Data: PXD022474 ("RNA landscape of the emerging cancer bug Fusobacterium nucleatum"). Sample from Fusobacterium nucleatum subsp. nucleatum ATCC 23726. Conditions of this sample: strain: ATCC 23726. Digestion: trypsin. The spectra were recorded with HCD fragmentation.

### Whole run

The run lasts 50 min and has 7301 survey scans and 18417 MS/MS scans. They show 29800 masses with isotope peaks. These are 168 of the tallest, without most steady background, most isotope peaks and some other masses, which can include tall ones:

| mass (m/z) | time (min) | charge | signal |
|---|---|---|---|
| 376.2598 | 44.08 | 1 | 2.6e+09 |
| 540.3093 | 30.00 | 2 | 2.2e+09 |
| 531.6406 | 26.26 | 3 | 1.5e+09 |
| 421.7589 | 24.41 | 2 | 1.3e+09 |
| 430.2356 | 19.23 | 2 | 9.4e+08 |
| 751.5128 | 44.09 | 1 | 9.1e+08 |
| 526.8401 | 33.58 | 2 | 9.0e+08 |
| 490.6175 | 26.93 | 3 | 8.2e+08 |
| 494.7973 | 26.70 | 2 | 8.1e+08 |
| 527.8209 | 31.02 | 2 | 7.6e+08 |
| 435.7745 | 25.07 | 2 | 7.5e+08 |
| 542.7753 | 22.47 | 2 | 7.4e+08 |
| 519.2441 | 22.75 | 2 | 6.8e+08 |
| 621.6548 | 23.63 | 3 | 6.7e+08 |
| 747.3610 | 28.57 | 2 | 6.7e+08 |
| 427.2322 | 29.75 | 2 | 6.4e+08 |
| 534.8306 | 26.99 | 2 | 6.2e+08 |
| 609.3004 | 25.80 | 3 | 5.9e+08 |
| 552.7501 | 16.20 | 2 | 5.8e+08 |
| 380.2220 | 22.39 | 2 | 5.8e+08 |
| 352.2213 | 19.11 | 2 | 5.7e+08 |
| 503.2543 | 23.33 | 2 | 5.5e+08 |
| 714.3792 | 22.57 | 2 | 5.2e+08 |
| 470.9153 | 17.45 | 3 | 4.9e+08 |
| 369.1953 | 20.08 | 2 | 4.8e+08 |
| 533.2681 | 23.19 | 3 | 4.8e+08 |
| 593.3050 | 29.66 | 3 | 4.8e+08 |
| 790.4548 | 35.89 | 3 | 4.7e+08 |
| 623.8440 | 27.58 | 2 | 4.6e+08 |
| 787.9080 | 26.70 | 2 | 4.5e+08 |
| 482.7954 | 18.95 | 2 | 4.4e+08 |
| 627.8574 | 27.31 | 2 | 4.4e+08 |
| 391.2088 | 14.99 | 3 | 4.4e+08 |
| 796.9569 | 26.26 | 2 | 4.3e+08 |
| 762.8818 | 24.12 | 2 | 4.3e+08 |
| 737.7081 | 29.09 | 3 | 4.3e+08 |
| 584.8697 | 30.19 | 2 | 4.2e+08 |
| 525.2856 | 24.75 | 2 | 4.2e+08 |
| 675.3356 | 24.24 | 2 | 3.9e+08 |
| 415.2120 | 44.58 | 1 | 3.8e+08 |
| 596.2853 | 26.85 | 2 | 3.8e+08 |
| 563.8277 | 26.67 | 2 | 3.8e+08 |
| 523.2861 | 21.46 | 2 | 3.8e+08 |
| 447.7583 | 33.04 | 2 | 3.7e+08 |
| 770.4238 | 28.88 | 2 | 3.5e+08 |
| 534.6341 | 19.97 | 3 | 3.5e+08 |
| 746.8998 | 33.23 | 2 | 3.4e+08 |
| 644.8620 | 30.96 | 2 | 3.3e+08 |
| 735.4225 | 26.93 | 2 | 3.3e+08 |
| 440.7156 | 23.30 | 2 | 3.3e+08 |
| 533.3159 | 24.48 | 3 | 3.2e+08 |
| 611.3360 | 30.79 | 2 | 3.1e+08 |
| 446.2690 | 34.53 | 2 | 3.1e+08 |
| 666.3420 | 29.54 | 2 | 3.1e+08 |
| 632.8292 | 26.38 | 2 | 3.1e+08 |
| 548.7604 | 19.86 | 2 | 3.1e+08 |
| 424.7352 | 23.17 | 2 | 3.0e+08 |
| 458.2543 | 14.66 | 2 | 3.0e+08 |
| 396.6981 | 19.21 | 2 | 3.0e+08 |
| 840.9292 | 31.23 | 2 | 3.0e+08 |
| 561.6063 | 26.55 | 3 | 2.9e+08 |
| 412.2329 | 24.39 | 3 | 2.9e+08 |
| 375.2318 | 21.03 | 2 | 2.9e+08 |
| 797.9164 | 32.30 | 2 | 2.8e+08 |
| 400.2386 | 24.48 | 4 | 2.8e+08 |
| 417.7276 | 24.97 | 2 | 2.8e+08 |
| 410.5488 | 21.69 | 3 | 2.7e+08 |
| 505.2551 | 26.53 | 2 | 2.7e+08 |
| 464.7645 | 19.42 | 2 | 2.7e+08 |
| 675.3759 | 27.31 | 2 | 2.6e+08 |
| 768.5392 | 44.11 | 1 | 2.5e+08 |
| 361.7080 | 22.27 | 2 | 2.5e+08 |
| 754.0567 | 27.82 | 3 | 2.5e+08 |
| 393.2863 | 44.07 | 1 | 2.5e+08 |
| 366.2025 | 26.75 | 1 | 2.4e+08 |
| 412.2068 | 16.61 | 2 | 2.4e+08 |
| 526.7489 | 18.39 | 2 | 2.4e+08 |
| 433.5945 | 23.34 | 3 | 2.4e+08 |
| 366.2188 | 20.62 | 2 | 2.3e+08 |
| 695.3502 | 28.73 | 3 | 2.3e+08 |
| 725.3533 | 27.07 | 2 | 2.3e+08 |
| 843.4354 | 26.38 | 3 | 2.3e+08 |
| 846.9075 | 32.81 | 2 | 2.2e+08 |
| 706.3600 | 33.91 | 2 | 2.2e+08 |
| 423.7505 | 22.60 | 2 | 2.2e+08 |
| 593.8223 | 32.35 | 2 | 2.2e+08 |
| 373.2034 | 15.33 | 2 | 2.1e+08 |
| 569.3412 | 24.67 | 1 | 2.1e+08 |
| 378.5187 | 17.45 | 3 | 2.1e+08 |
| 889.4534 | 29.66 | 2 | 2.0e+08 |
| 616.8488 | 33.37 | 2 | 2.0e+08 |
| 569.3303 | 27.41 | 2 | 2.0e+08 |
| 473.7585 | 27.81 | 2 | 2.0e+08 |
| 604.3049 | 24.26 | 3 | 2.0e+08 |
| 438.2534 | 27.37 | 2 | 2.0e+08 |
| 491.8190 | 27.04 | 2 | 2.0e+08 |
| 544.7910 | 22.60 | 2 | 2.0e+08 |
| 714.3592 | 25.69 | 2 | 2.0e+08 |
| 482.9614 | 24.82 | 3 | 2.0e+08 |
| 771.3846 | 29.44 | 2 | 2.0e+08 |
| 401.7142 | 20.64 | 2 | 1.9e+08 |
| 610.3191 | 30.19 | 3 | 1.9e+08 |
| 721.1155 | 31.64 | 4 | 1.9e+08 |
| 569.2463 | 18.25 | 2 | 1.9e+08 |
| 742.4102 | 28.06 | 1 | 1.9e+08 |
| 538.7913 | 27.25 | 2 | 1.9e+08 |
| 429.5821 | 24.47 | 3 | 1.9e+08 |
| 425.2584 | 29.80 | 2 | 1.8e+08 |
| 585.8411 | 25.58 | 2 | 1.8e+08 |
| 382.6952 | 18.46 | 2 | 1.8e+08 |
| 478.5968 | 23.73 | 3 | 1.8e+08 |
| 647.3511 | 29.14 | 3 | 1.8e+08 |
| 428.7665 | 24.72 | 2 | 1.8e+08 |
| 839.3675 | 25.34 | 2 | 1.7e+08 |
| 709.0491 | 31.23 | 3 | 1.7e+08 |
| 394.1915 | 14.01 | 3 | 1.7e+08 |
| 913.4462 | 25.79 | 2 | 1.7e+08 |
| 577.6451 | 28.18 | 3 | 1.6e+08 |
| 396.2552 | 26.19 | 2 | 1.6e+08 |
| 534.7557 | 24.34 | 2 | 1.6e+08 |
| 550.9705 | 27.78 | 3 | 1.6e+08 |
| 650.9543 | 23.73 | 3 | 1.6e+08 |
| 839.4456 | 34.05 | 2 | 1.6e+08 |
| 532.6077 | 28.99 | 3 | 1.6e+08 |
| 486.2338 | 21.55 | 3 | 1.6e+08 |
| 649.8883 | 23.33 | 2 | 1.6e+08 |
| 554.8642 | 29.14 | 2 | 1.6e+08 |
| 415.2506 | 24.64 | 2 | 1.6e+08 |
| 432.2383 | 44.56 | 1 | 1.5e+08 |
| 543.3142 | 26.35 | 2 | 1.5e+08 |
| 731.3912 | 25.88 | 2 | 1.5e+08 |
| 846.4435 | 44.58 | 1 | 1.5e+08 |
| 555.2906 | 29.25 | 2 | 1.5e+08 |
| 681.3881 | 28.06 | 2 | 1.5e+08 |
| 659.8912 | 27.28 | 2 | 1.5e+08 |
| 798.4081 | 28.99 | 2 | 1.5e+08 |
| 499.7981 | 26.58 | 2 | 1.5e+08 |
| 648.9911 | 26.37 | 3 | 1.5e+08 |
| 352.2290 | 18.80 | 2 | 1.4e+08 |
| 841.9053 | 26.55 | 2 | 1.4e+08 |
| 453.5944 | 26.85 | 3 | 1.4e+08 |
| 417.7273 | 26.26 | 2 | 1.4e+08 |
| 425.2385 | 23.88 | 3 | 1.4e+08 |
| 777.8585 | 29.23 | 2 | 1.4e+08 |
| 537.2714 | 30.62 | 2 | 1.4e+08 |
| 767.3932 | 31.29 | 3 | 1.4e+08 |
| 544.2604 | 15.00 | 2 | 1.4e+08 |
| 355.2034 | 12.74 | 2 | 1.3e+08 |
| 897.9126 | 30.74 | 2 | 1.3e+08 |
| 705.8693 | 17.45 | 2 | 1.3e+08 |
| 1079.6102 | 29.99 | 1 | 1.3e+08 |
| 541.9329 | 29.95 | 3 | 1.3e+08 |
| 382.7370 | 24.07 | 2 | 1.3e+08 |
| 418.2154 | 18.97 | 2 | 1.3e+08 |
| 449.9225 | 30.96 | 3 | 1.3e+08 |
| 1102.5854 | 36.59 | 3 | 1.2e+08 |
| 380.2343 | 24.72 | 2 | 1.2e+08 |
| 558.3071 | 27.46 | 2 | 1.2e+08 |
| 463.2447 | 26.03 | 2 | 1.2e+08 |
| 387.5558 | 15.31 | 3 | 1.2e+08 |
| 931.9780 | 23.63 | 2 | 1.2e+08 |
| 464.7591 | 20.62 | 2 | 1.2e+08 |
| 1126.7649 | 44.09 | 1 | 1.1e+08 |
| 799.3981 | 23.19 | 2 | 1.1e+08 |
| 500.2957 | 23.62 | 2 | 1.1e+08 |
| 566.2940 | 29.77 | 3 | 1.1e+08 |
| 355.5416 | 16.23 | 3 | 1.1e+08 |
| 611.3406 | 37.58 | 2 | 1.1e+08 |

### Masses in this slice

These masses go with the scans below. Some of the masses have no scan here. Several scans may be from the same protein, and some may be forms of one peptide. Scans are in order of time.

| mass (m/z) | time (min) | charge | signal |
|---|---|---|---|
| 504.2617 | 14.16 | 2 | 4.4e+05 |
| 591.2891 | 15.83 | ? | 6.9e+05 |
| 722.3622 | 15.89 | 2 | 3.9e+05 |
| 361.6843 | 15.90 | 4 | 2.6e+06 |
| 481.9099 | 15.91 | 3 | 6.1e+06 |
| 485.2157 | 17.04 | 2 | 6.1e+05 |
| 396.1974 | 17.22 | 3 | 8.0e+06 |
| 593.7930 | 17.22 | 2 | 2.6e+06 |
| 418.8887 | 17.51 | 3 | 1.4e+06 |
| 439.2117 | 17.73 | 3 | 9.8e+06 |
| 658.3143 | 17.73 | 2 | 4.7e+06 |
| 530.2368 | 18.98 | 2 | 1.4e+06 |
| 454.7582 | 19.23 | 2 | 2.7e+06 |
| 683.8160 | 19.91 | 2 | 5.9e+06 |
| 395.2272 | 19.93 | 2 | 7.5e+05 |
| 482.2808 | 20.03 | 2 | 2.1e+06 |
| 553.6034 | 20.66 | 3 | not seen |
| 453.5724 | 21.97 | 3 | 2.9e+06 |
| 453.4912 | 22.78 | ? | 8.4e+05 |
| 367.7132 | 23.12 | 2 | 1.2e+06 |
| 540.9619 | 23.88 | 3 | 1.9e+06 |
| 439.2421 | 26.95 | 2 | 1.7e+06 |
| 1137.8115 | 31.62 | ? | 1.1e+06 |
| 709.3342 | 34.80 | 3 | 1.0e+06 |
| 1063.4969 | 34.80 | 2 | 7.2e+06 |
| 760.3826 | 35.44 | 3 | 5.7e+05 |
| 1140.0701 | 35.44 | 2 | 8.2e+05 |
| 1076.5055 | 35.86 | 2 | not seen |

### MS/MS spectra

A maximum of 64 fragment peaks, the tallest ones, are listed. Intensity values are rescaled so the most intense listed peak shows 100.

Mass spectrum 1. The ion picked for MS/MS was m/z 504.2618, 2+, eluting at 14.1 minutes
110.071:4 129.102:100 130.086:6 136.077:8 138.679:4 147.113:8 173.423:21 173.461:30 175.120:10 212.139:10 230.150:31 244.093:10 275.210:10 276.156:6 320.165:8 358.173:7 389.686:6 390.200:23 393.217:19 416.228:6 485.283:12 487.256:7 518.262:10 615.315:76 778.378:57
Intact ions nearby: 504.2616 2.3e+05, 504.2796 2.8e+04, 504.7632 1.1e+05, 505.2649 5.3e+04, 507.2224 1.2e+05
Fragment matches: 147.113 y1; 276.156 y2; 390.200 y4; 518.262 y5; 615.315 y6; 778.378 y7; 389.686 y7^2; 230.150 b2; 393.217 b3; 129.102 y1-18; 130.086 y1-17; 212.139 b2-18; 358.173 b7-17^2; 244.093 int GGE; 136.077 immonium Y
Top candidate: TKYPQGGEK, 99%

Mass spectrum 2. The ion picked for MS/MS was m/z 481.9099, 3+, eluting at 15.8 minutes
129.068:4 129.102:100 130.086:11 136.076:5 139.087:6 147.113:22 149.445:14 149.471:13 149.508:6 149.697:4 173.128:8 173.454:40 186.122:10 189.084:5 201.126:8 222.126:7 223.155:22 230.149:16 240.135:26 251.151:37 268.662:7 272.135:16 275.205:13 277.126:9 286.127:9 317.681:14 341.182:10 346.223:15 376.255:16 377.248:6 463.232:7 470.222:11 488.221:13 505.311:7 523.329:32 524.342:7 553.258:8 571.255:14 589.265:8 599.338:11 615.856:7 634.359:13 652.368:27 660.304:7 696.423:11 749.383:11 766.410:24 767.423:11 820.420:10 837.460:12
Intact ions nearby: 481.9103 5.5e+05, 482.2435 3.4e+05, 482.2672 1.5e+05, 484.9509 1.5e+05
Fragment matches: 147.113 y1; 275.205 y2; 376.255 y3; 523.329 y4; 652.368 y5; 766.410 y6; 129.102 y1-18; 130.086 y1-17; 505.311 y4-18; 634.359 y5-18; 317.681 y5-18^2; 749.383 y6-17; 820.420 y7-17; 240.135 b2-18; 341.182 b3-64; 488.221 b4-18; 589.265 b5-18; 660.304 b6-18; 230.149 a2
Top candidate: EKM[Oxidation]TTANEFTKK, 99%

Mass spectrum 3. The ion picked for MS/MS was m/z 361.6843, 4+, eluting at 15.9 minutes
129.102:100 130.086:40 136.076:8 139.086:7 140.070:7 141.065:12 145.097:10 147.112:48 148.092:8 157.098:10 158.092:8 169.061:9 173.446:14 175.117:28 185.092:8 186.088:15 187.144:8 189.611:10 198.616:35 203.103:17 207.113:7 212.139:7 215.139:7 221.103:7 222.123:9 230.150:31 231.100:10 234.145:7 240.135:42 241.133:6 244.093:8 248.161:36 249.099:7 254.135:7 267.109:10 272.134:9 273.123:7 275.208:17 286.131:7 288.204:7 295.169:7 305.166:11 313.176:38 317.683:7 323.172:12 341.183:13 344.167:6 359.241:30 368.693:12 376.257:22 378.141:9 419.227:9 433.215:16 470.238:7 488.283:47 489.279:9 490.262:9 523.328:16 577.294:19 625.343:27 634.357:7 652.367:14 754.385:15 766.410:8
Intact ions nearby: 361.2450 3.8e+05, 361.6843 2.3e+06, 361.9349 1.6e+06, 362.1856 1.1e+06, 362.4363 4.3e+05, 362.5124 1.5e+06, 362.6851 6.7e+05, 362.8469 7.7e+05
The same neutral mass as scan 2, at another charge and at about the same time. The peaks in common include scan 2's y1, y2, y3, y4, y5 and y6.
Fragment matches: 147.112 y1; 275.208 y2; 376.257 y3; 523.328 y4; 652.367 y5; 766.410 y6; 419.227 y7^2; 433.215 b11^3; 129.102 y1-18; 130.086 y1-17; 634.357 y5-18; 317.683 y5-18^2; 240.135 b2-18; 341.183 b3-64; 230.150 a2
Top candidate: EKM[Oxidation]TTANEFTKK, 99%
Looks chimeric with: TTEEHEALR [z=3] - 203.103 b2; 288.204 y2; 359.241 y3; 488.283 y4; 625.343 y5; 754.385 y6

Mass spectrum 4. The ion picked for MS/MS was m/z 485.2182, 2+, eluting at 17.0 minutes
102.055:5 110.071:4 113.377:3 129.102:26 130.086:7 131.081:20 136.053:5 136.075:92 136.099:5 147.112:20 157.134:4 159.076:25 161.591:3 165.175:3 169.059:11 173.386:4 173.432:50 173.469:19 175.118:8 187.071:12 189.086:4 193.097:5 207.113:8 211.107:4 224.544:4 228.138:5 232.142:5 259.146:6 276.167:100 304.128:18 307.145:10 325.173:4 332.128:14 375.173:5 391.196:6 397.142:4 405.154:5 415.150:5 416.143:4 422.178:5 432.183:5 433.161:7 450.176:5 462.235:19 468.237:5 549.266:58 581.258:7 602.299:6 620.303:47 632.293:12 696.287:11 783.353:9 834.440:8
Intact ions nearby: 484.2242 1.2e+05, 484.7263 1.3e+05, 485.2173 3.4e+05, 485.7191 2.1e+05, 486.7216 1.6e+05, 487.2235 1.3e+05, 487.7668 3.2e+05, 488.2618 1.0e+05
Fragment matches: 175.118 y1; 276.167 y2; 391.196 y3; 462.235 y4; 549.266 y5; 620.303 y6; 783.353 y7; 187.071 b2; 602.299 y6-18; 169.059 b2-18; 332.128 b3-18; 102.055 a1; 159.076 a2; 136.075 immonium Y
Top candidate: EGYASADTR, 99%

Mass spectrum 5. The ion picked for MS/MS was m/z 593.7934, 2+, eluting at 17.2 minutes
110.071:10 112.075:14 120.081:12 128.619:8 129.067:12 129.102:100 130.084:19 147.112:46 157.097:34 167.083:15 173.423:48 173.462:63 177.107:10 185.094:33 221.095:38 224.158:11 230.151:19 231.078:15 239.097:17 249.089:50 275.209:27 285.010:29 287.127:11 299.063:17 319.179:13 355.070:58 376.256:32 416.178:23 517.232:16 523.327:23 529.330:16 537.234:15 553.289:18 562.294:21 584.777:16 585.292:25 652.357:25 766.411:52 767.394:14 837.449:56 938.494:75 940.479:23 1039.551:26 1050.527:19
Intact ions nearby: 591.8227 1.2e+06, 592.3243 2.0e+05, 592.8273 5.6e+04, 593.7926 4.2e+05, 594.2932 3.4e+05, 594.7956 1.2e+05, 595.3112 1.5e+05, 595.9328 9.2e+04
Relative to scan 2, the neutral mass is about 257.14 Da lighter. The peaks in common include scan 2's y1, y2, y3, y4, y5 and y6.
Fragment matches: 147.112 y1; 275.209 y2; 376.256 y3; 523.327 y4; 652.357 y5; 766.411 y6; 837.449 y7; 938.494 y8; 1039.551 y9; 249.089 b2; 129.102 y1-18; 130.084 y1-17; 185.094 b2-64; 231.078 b2-18; 221.095 a2; 584.777 prec-18^2; 230.151 int TK; 416.178 int TANE; 120.081 immonium F
Top candidate: M[Oxidation]TTANEFTKK, 99%

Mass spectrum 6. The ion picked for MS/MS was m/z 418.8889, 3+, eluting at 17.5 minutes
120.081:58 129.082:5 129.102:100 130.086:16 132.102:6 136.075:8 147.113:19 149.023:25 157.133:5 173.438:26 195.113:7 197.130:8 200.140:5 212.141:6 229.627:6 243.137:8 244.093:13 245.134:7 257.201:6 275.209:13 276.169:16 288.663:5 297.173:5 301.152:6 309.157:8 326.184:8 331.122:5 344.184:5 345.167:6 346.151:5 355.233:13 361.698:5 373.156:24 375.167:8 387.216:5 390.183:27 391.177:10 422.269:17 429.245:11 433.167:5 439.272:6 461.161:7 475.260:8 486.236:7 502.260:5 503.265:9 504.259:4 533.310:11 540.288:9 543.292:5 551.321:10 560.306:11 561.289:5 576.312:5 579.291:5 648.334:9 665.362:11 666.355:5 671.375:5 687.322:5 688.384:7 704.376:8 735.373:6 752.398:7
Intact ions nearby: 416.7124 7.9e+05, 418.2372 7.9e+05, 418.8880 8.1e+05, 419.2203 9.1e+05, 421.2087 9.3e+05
Fragment matches: 147.113 y1; 275.209 y2; 422.269 y3; 551.321 y4; 665.362 y5; 752.398 y6; 390.183 b3; 503.265 b4; 129.102 y1-18; 130.086 y1-17; 533.310 y4-18; 648.334 y5-17; 735.373 y6-17; 212.141 b2-64; 326.184 b3-64; 373.156 b3-17; 486.236 b4-17; 687.322 b6-17; 120.081 immonium F
Top candidate: KM[Oxidation]NLSNEFKK, 99%

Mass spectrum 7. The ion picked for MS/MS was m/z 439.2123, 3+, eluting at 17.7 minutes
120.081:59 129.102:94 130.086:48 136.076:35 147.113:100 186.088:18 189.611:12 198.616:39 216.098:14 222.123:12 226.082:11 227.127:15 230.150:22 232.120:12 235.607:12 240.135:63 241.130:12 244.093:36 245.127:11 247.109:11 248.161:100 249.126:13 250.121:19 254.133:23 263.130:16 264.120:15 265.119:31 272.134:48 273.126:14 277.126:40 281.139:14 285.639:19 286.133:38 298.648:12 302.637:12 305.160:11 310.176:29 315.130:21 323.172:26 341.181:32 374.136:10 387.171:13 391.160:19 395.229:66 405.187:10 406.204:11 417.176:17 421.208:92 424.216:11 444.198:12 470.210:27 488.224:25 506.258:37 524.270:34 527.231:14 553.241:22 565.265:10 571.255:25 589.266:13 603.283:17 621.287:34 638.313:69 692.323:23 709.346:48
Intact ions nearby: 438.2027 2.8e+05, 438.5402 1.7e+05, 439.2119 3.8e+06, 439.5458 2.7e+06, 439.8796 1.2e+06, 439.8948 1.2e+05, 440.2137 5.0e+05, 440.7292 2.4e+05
Relative to scan 2, the neutral mass is about 128.09 Da lighter. The peaks in common include scan 2's y1. Shifted by that mass: scan 2's y3 to 248.161 (y2 here), y4 to 395.229 (y3 here), y5 to 524.270 (y4 here), y6 to 638.313 (y5 here).
Fragment matches: 147.113 y1; 248.161 y2; 395.229 y3; 524.270 y4; 638.313 y5; 709.346 y6; 129.102 y1-18; 130.086 y1-17; 506.258 y4-18; 621.287 y5-17; 692.323 y6-17; 240.135 b2-18; 341.181 b3-64; 387.171 b3-18; 488.224 b4-18; 589.266 b5-18; 230.150 a2; 186.088 int AN; 216.098 int NE-28; 226.082 int NE-18; 244.093 int NE; 315.130 int ANE; 391.160 int NEF; 120.081 immonium F
Top candidate: EKM[Oxidation]TTANEFTK, 99%

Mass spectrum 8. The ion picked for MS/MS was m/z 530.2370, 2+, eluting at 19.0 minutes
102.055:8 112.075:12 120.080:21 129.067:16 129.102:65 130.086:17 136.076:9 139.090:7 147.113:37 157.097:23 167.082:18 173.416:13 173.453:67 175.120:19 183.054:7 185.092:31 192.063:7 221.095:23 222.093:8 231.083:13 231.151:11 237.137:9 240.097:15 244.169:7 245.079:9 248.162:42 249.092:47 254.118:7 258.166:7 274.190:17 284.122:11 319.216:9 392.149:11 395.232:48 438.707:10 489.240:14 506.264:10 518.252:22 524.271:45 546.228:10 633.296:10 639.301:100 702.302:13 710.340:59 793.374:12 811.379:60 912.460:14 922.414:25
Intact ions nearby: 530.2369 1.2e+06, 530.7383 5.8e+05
Against scan 5, the neutral mass is about 127.11 Da lighter. Recurring here: that scan's b2 and y1. Shifted by that mass: that scan's y6 to 639.301 (y5 here), y7 to 710.340 (y6 here), y8 to 811.379 (y7 here).
Fragment matches: 147.113 y1; 248.162 y2; 395.232 y3; 524.271 y4; 639.301 y5; 710.340 y6; 811.379 y7; 249.092 b2; 129.102 y1-18; 130.086 y1-17; 506.264 y4-18; 793.374 y7-18; 185.092 b2-64; 231.083 b2-18; 221.095 a2; 245.079 int N[Deamidated]E; 392.149 int N[Deamidated]EF; 102.055 immonium E; 120.080 immonium F
Top candidate: M[Oxidation]TTAN[Deamidated]EFTK, 99%

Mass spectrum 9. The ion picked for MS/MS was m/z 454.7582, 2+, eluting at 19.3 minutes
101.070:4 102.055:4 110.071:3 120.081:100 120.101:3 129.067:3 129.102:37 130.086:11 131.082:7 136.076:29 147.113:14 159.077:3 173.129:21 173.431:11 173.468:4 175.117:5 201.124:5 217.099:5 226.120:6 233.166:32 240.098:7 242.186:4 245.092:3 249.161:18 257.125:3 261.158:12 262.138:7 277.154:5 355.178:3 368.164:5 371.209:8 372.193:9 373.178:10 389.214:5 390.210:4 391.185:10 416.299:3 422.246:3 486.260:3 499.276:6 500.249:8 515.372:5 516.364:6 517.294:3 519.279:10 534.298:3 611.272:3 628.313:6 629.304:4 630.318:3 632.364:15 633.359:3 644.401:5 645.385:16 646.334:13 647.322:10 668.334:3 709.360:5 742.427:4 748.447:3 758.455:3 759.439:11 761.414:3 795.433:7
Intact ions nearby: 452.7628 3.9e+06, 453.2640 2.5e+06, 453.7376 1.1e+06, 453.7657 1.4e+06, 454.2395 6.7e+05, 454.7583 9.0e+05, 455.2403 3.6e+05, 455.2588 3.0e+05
Fragment matches: 147.113 y1; 262.138 y2; 391.185 y3; 519.279 y4; 632.364 y5; 795.433 y6; 277.154 b2; 129.102 y1-18; 130.086 y1-17; 373.178 y3-18; 389.214 y6-18^2; 249.161 a2; 486.260 int LKED; 534.298 int YLKE; 102.055 immonium E; 136.076 immonium Y
Top candidate: LYLKEDK, 95%

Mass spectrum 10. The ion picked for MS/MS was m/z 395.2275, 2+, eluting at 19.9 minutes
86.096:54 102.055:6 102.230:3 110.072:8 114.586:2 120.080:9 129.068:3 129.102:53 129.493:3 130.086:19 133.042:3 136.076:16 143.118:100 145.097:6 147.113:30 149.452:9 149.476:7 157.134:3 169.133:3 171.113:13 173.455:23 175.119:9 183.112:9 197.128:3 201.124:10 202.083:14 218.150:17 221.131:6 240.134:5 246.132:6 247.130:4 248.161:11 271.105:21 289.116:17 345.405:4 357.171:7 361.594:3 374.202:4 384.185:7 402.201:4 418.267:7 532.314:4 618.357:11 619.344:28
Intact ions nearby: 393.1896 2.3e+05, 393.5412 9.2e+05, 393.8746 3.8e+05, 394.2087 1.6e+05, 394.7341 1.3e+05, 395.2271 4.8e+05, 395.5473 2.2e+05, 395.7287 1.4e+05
Fragment matches: 147.113 y1; 218.150 y2; 418.267 y4; 532.314 y5; 619.344 y6; 171.113 b2; 129.102 y1-18; 130.086 y1-17; 201.124 y2-17; 240.134 b3-18; 143.118 a2; 202.083 int SN; 271.105 int SNS-18; 289.116 int SNS; 402.201 int ISNS; 86.096 immonium L/I
Top candidate: GISNSLAK, 90%

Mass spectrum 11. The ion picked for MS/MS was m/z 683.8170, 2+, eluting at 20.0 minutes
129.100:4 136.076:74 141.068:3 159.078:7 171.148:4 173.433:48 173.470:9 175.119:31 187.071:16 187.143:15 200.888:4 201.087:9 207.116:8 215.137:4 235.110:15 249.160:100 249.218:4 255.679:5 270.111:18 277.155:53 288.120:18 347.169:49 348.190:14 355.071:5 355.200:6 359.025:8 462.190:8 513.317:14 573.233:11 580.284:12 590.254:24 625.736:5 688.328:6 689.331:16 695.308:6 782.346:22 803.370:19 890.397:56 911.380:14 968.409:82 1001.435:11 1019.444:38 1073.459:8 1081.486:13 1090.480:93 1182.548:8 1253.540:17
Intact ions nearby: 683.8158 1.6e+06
Fragment matches: 175.119 y1; 347.169 y3; 462.190 y4; 590.254 y5; 689.331 y6; 803.370 y7; 890.397 y8; 1019.444 y9; 1090.480 y10; 1253.540 y11; 277.155 b2; 348.190 b3; 573.233 y5-17; 1001.435 y9-18; 1073.459 y10-17; 249.160 a2; 201.087 int AE; 235.110 int YA; 270.111 int AES-18; 288.120 int AES; 136.076 immonium Y
Top candidate: IYAESNVQN[Deamidated]GDR, 99%

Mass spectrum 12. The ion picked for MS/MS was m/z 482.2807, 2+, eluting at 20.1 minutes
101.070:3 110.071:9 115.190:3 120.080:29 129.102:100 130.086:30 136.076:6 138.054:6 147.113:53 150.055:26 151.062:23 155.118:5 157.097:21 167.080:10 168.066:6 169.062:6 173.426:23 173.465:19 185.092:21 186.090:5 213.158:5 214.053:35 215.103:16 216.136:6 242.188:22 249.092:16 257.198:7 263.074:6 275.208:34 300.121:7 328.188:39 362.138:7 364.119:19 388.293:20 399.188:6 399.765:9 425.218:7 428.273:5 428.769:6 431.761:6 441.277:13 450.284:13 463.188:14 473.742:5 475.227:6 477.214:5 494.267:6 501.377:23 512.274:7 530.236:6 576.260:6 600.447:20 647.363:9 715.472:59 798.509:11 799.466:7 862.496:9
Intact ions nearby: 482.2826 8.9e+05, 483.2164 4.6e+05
Fragment matches: 147.113 y1; 275.208 y2; 388.293 y3; 501.377 y4; 600.447 y5; 715.472 y6; 862.496 y7; 431.761 y7^2; 249.092 b2; 364.119 b3; 463.188 b4; 129.102 y1-18; 130.086 y1-17; 257.198 y2-18; 798.509 y7-64; 185.092 b2-64; 300.121 b3-64; 399.188 b4-64; 512.274 b5-64; 450.284 prec-64^2; 328.188 int DVL; 362.138 int M[Oxidation]DV; 475.227 int M[Oxidation]DVL
Top candidate: TM[Oxidation]DVLLKK, 99%

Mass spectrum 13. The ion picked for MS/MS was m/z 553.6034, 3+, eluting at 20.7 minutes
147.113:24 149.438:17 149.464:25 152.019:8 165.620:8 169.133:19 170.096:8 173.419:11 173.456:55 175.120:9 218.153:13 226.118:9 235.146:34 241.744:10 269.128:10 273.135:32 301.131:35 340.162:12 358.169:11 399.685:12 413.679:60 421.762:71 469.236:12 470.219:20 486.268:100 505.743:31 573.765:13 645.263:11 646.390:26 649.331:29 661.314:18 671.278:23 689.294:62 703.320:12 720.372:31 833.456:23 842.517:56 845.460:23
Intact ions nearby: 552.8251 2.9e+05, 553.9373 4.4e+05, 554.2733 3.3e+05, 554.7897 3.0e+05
Fragment matches: 147.113 y1; 218.153 y2; 486.268 y5; 649.331 y6; 720.372 y7; 833.456 y8; 301.131 b2; 689.294 b6; 413.679 b7^2; 470.219 b8^2; 505.743 b9^2; 469.236 y5-17; 671.278 b6-18; 273.135 a2; 269.128 int PGN; 340.162 int PGNA
Top candidate: HYTDTAHLAYPGNAK, 99%

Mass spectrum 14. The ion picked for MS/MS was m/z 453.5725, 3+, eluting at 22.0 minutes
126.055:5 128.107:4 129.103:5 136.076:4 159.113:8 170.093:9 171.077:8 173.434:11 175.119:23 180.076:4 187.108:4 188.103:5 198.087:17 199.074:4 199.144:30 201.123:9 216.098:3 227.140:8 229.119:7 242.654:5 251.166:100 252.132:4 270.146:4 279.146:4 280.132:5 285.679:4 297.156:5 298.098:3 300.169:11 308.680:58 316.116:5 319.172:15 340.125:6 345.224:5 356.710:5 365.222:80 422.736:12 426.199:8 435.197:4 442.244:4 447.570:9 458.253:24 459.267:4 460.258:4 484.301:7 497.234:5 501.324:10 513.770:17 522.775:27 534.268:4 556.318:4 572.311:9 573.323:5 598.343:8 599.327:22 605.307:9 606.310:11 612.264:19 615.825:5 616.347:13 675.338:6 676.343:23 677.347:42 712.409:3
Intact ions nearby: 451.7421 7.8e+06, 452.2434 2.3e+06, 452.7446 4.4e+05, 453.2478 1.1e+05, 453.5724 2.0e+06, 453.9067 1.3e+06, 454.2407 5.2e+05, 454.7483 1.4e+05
Fragment matches: no assignments
Top candidate: no reliable match

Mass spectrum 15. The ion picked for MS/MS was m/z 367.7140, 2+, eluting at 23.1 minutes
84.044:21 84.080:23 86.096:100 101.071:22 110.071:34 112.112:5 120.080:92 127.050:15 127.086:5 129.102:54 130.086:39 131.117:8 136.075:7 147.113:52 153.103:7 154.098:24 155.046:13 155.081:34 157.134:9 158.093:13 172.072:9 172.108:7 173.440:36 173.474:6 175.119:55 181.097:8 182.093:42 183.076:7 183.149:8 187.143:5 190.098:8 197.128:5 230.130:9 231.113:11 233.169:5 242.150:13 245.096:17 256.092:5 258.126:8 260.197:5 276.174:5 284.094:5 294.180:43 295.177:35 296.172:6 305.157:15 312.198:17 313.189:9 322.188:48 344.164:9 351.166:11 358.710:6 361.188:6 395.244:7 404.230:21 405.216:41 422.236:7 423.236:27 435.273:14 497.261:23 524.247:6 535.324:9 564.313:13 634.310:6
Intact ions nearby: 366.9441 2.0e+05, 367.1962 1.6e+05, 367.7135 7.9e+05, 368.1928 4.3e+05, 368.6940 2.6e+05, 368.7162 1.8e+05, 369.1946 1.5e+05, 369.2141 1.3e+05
Fragment matches: no assignments
Top candidate: no reliable match

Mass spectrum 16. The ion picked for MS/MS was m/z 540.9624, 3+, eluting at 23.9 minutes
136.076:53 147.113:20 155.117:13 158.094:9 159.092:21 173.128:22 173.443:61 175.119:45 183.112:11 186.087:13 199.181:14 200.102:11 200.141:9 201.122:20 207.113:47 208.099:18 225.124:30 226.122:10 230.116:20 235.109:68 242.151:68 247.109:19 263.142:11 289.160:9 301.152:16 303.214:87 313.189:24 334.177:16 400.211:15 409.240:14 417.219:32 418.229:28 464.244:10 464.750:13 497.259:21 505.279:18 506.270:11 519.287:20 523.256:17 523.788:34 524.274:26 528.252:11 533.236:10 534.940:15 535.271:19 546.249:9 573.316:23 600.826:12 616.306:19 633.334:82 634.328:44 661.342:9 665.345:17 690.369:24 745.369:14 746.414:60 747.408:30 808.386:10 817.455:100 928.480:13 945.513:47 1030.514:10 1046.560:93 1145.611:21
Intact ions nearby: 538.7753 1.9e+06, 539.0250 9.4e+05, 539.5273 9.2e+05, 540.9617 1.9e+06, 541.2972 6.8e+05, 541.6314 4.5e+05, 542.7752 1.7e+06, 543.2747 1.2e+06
Fragment matches: 175.119 y1; 303.214 y2; 519.287 y4; 633.334 y5; 746.414 y6; 817.455 y7; 945.513 y8; 1046.560 y9; 523.788 y9^2; 1145.611 y10; 573.316 y10^2; 690.369 y12^2; 242.151 b2; 313.189 b3; 158.094 y1-17; 616.306 y5-17; 928.480 y8-17; 464.750 y8-17^2; 225.124 b2-17; 173.128 int VT-28; 183.112 int VT-18; 200.102 int QA; 201.122 int VT; 207.113 int AY-28; 230.116 int TQ; 235.109 int AY; 263.142 int YV; 301.152 int TQA; 334.177 int AYV; 136.076 immonium Y
Top candidate: LQAYVTQAINTDKR, 99%

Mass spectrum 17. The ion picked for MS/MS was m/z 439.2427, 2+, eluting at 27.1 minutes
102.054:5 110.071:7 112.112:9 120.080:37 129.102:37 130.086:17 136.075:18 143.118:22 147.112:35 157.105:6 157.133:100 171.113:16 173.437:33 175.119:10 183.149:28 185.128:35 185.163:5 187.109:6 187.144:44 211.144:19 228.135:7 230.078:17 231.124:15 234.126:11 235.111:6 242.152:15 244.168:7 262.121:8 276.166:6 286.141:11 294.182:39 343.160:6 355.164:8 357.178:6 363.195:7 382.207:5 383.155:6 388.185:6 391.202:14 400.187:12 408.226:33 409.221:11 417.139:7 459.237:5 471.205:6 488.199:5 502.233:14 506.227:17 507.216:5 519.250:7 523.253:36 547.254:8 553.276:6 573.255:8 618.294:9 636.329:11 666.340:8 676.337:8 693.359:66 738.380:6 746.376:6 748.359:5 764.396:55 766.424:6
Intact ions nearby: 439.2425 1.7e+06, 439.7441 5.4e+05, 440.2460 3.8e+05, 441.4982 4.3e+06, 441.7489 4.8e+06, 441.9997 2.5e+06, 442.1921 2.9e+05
Fragment matches: 147.112 y1; 294.182 y2; 408.226 y3; 523.253 y4; 636.329 y5; 693.359 y6; 764.396 y7; 185.128 b2; 242.152 b3; 129.102 y1-18; 130.086 y1-17; 391.202 y3-17; 506.227 y4-17; 676.337 y6-17; 746.376 y7-18; 157.133 a2; 143.118 int GL-28; 171.113 int GL; 230.078 int DN; 234.126 int NF-28; 262.121 int NF; 286.141 int GLD; 343.160 int LDN; 357.178 int AGLD; 400.187 int GLDN; 120.080 immonium F
Top candidate: LAGLDNFK, 99%

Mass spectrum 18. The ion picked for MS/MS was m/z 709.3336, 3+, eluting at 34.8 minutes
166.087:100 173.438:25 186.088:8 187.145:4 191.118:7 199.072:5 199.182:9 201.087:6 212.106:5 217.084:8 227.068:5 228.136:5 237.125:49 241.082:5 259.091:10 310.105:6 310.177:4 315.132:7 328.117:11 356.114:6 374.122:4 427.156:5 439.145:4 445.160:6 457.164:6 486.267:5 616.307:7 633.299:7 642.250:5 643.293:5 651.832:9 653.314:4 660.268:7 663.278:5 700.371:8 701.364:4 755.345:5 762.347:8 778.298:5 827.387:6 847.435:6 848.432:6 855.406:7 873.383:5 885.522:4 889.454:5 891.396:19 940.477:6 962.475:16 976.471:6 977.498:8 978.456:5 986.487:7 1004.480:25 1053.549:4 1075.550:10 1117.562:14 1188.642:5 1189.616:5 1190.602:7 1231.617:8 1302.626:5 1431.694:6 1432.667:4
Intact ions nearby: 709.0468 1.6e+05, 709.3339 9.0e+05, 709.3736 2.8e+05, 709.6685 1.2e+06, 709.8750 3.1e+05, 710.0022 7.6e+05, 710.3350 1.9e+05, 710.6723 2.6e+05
Fragment matches: 166.087 y1; 237.125 y2; 486.267 b4; 633.299 b5; 762.347 b6; 891.396 b7; 1004.480 b8; 1117.562 b9; 1231.617 b10; 616.307 b10^2; 1302.626 b11; 651.832 b11^2; 1431.694 b12; 827.387 b7-64; 873.383 b7-18; 940.477 b8-64; 315.132 int NAE; 356.114 int EED-18; 374.122 int EED; 445.160 int AEED
Top candidate: LDKEM[Oxidation]EELLNAEEDTIAF, 99%

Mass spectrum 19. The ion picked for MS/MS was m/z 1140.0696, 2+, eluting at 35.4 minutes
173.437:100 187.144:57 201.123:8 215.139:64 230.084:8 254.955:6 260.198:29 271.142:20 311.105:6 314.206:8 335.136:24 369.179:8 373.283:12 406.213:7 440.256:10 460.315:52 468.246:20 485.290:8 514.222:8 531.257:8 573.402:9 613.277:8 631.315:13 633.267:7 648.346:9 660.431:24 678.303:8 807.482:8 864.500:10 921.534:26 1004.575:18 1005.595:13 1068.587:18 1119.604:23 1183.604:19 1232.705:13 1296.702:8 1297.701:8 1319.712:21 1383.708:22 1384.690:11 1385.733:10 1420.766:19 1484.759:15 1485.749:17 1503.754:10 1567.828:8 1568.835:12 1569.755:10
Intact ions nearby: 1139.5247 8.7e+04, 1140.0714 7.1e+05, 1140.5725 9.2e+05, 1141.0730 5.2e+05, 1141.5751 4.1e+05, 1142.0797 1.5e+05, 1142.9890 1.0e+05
Fragment matches: 260.198 y2; 373.283 y3; 460.315 y4; 573.402 y5; 660.431 y6; 807.482 y7; 921.534 y9; 1068.587 y10; 1183.604 y11; 1296.702 y12; 1383.708 y13; 1484.759 y14; 215.139 b2; 314.206 b3; 648.346 b6; 1004.575 y10-64; 1119.604 y11-64; 1420.766 y14-64; 468.246 b5-17; 631.315 b6-17; 187.144 a2; 201.123 int SL; 271.142 int VGN; 311.105 int YM[Oxidation]; 335.136 int GNY; 1297.701 y12 iso1
Top candidate: TLVGNYM[Oxidation]TSLDM[Oxidation]GGFSISLLK, 99%

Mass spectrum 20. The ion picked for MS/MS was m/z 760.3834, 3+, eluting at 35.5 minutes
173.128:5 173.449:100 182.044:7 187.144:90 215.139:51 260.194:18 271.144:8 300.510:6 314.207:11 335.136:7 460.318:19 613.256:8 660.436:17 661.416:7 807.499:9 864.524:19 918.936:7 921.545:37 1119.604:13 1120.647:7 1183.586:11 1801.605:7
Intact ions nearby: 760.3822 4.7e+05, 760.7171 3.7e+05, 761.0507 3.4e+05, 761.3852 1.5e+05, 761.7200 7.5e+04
The same neutral mass as scan 19, in a different charge state and at about the same time. The peaks in common include that scan's b2, b3, y2, y4, y6, y7, y9 and y11.
Fragment matches: 260.194 y2; 187.144 y3^2; 460.318 y4; 660.436 y6; 807.499 y7; 864.524 y8; 921.545 y9; 1183.586 y11; 215.139 b2; 314.207 b3; 1119.604 y11-64; 335.136 int GNY
Top candidate: TLVGNYM[Oxidation]TSLDM[Oxidation]GGFSISLLK, 99%

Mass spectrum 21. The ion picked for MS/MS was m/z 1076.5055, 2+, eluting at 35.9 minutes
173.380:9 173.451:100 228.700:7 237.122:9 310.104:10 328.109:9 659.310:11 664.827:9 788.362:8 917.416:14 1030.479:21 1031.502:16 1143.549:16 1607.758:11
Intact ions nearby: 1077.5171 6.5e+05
Fragment matches: 237.122 y2; 659.310 b5; 788.362 b6; 1030.479 b8; 1143.549 b9; 664.827 b11^2
Top candidate: [Delta:H(2)C(2)]-LDKEM[Oxidation]EELLNAEEDTIAF, 35% / something else, 65%

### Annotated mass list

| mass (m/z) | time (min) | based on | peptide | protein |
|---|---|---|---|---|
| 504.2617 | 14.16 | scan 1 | TKYPQGGEK | rnfC |
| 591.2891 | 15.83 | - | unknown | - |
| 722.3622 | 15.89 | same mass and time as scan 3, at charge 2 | EKM[Oxidation]TTANEFTKK | dhaK |
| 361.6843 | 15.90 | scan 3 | EKM[Oxidation]TTANEFTKK | dhaK |
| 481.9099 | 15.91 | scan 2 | EKM[Oxidation]TTANEFTKK | dhaK |
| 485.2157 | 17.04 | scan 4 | EGYASADTR | a variant or close relative of Serine protease (Q8R6D6) |
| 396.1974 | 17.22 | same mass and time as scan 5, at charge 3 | M[Oxidation]TTANEFTKK | dhaK |
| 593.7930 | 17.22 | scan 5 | M[Oxidation]TTANEFTKK | dhaK |
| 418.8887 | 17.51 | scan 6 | KM[Oxidation]NLSNEFKK | ggt |
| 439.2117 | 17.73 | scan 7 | EKM[Oxidation]TTANEFTK | dhaK |
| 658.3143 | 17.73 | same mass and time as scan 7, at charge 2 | EKM[Oxidation]TTANEFTK | dhaK |
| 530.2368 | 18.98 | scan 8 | M[Oxidation]TTAN[Deamidated]EFTK | dhaK |
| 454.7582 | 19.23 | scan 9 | LYLKEDK | ggt |
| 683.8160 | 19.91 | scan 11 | IYAESNVQN[Deamidated]GDR | dhaK |
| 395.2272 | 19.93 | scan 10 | GISNSLAK | thrS |
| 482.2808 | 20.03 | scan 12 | TM[Oxidation]DVLLKK | ggt |
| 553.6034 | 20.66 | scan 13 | HYTDTAHLAYPGNAK | Serine protease (Q8R6D6) |
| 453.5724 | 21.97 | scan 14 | unknown | - |
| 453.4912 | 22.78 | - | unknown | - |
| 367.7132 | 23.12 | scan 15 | unknown | - |
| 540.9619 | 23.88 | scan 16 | LQAYVTQAINTDKR | Serine protease (Q8R6D6) |
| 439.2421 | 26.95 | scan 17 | LAGLDNFK | Serine protease (Q8R6D6) |
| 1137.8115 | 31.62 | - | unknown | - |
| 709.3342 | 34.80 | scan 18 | LDKEM[Oxidation]EELLNAEEDTIAF | dhaK |
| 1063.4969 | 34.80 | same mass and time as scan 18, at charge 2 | LDKEM[Oxidation]EELLNAEEDTIAF | dhaK |
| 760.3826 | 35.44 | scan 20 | TLVGNYM[Oxidation]TSLDM[Oxidation]GGFSISLLK | dhaK |
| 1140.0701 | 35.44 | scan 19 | TLVGNYM[Oxidation]TSLDM[Oxidation]GGFSISLLK | dhaK |
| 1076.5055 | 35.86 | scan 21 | [Delta:H(2)C(2)]-LDKEM[Oxidation]EELLNAEEDTIAF (only a guess) | dhaK, if the peptide is right |

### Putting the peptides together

- Scans 2, 3, 5, 7, 8, 11, 18, 19 and 20: 7 peptides of phosphoenolpyruvate--glycerone phosphotransferase (dhaK, D5RCT7). These scans cover residues 226-237, 242-253 and 290-328 of its 328 residues. Scan 21 may belong here too.
- Scans 4, 13, 16 and 17: 4 peptides of Serine protease (FN1950, Q8R6D6) or of its close relatives.
- Scans 6, 9 and 12: 3 peptides of Glutathione hydrolase proenzyme (ggt, D5REB7). These scans cover residues 128-135 and 174-190 of its 570 residues.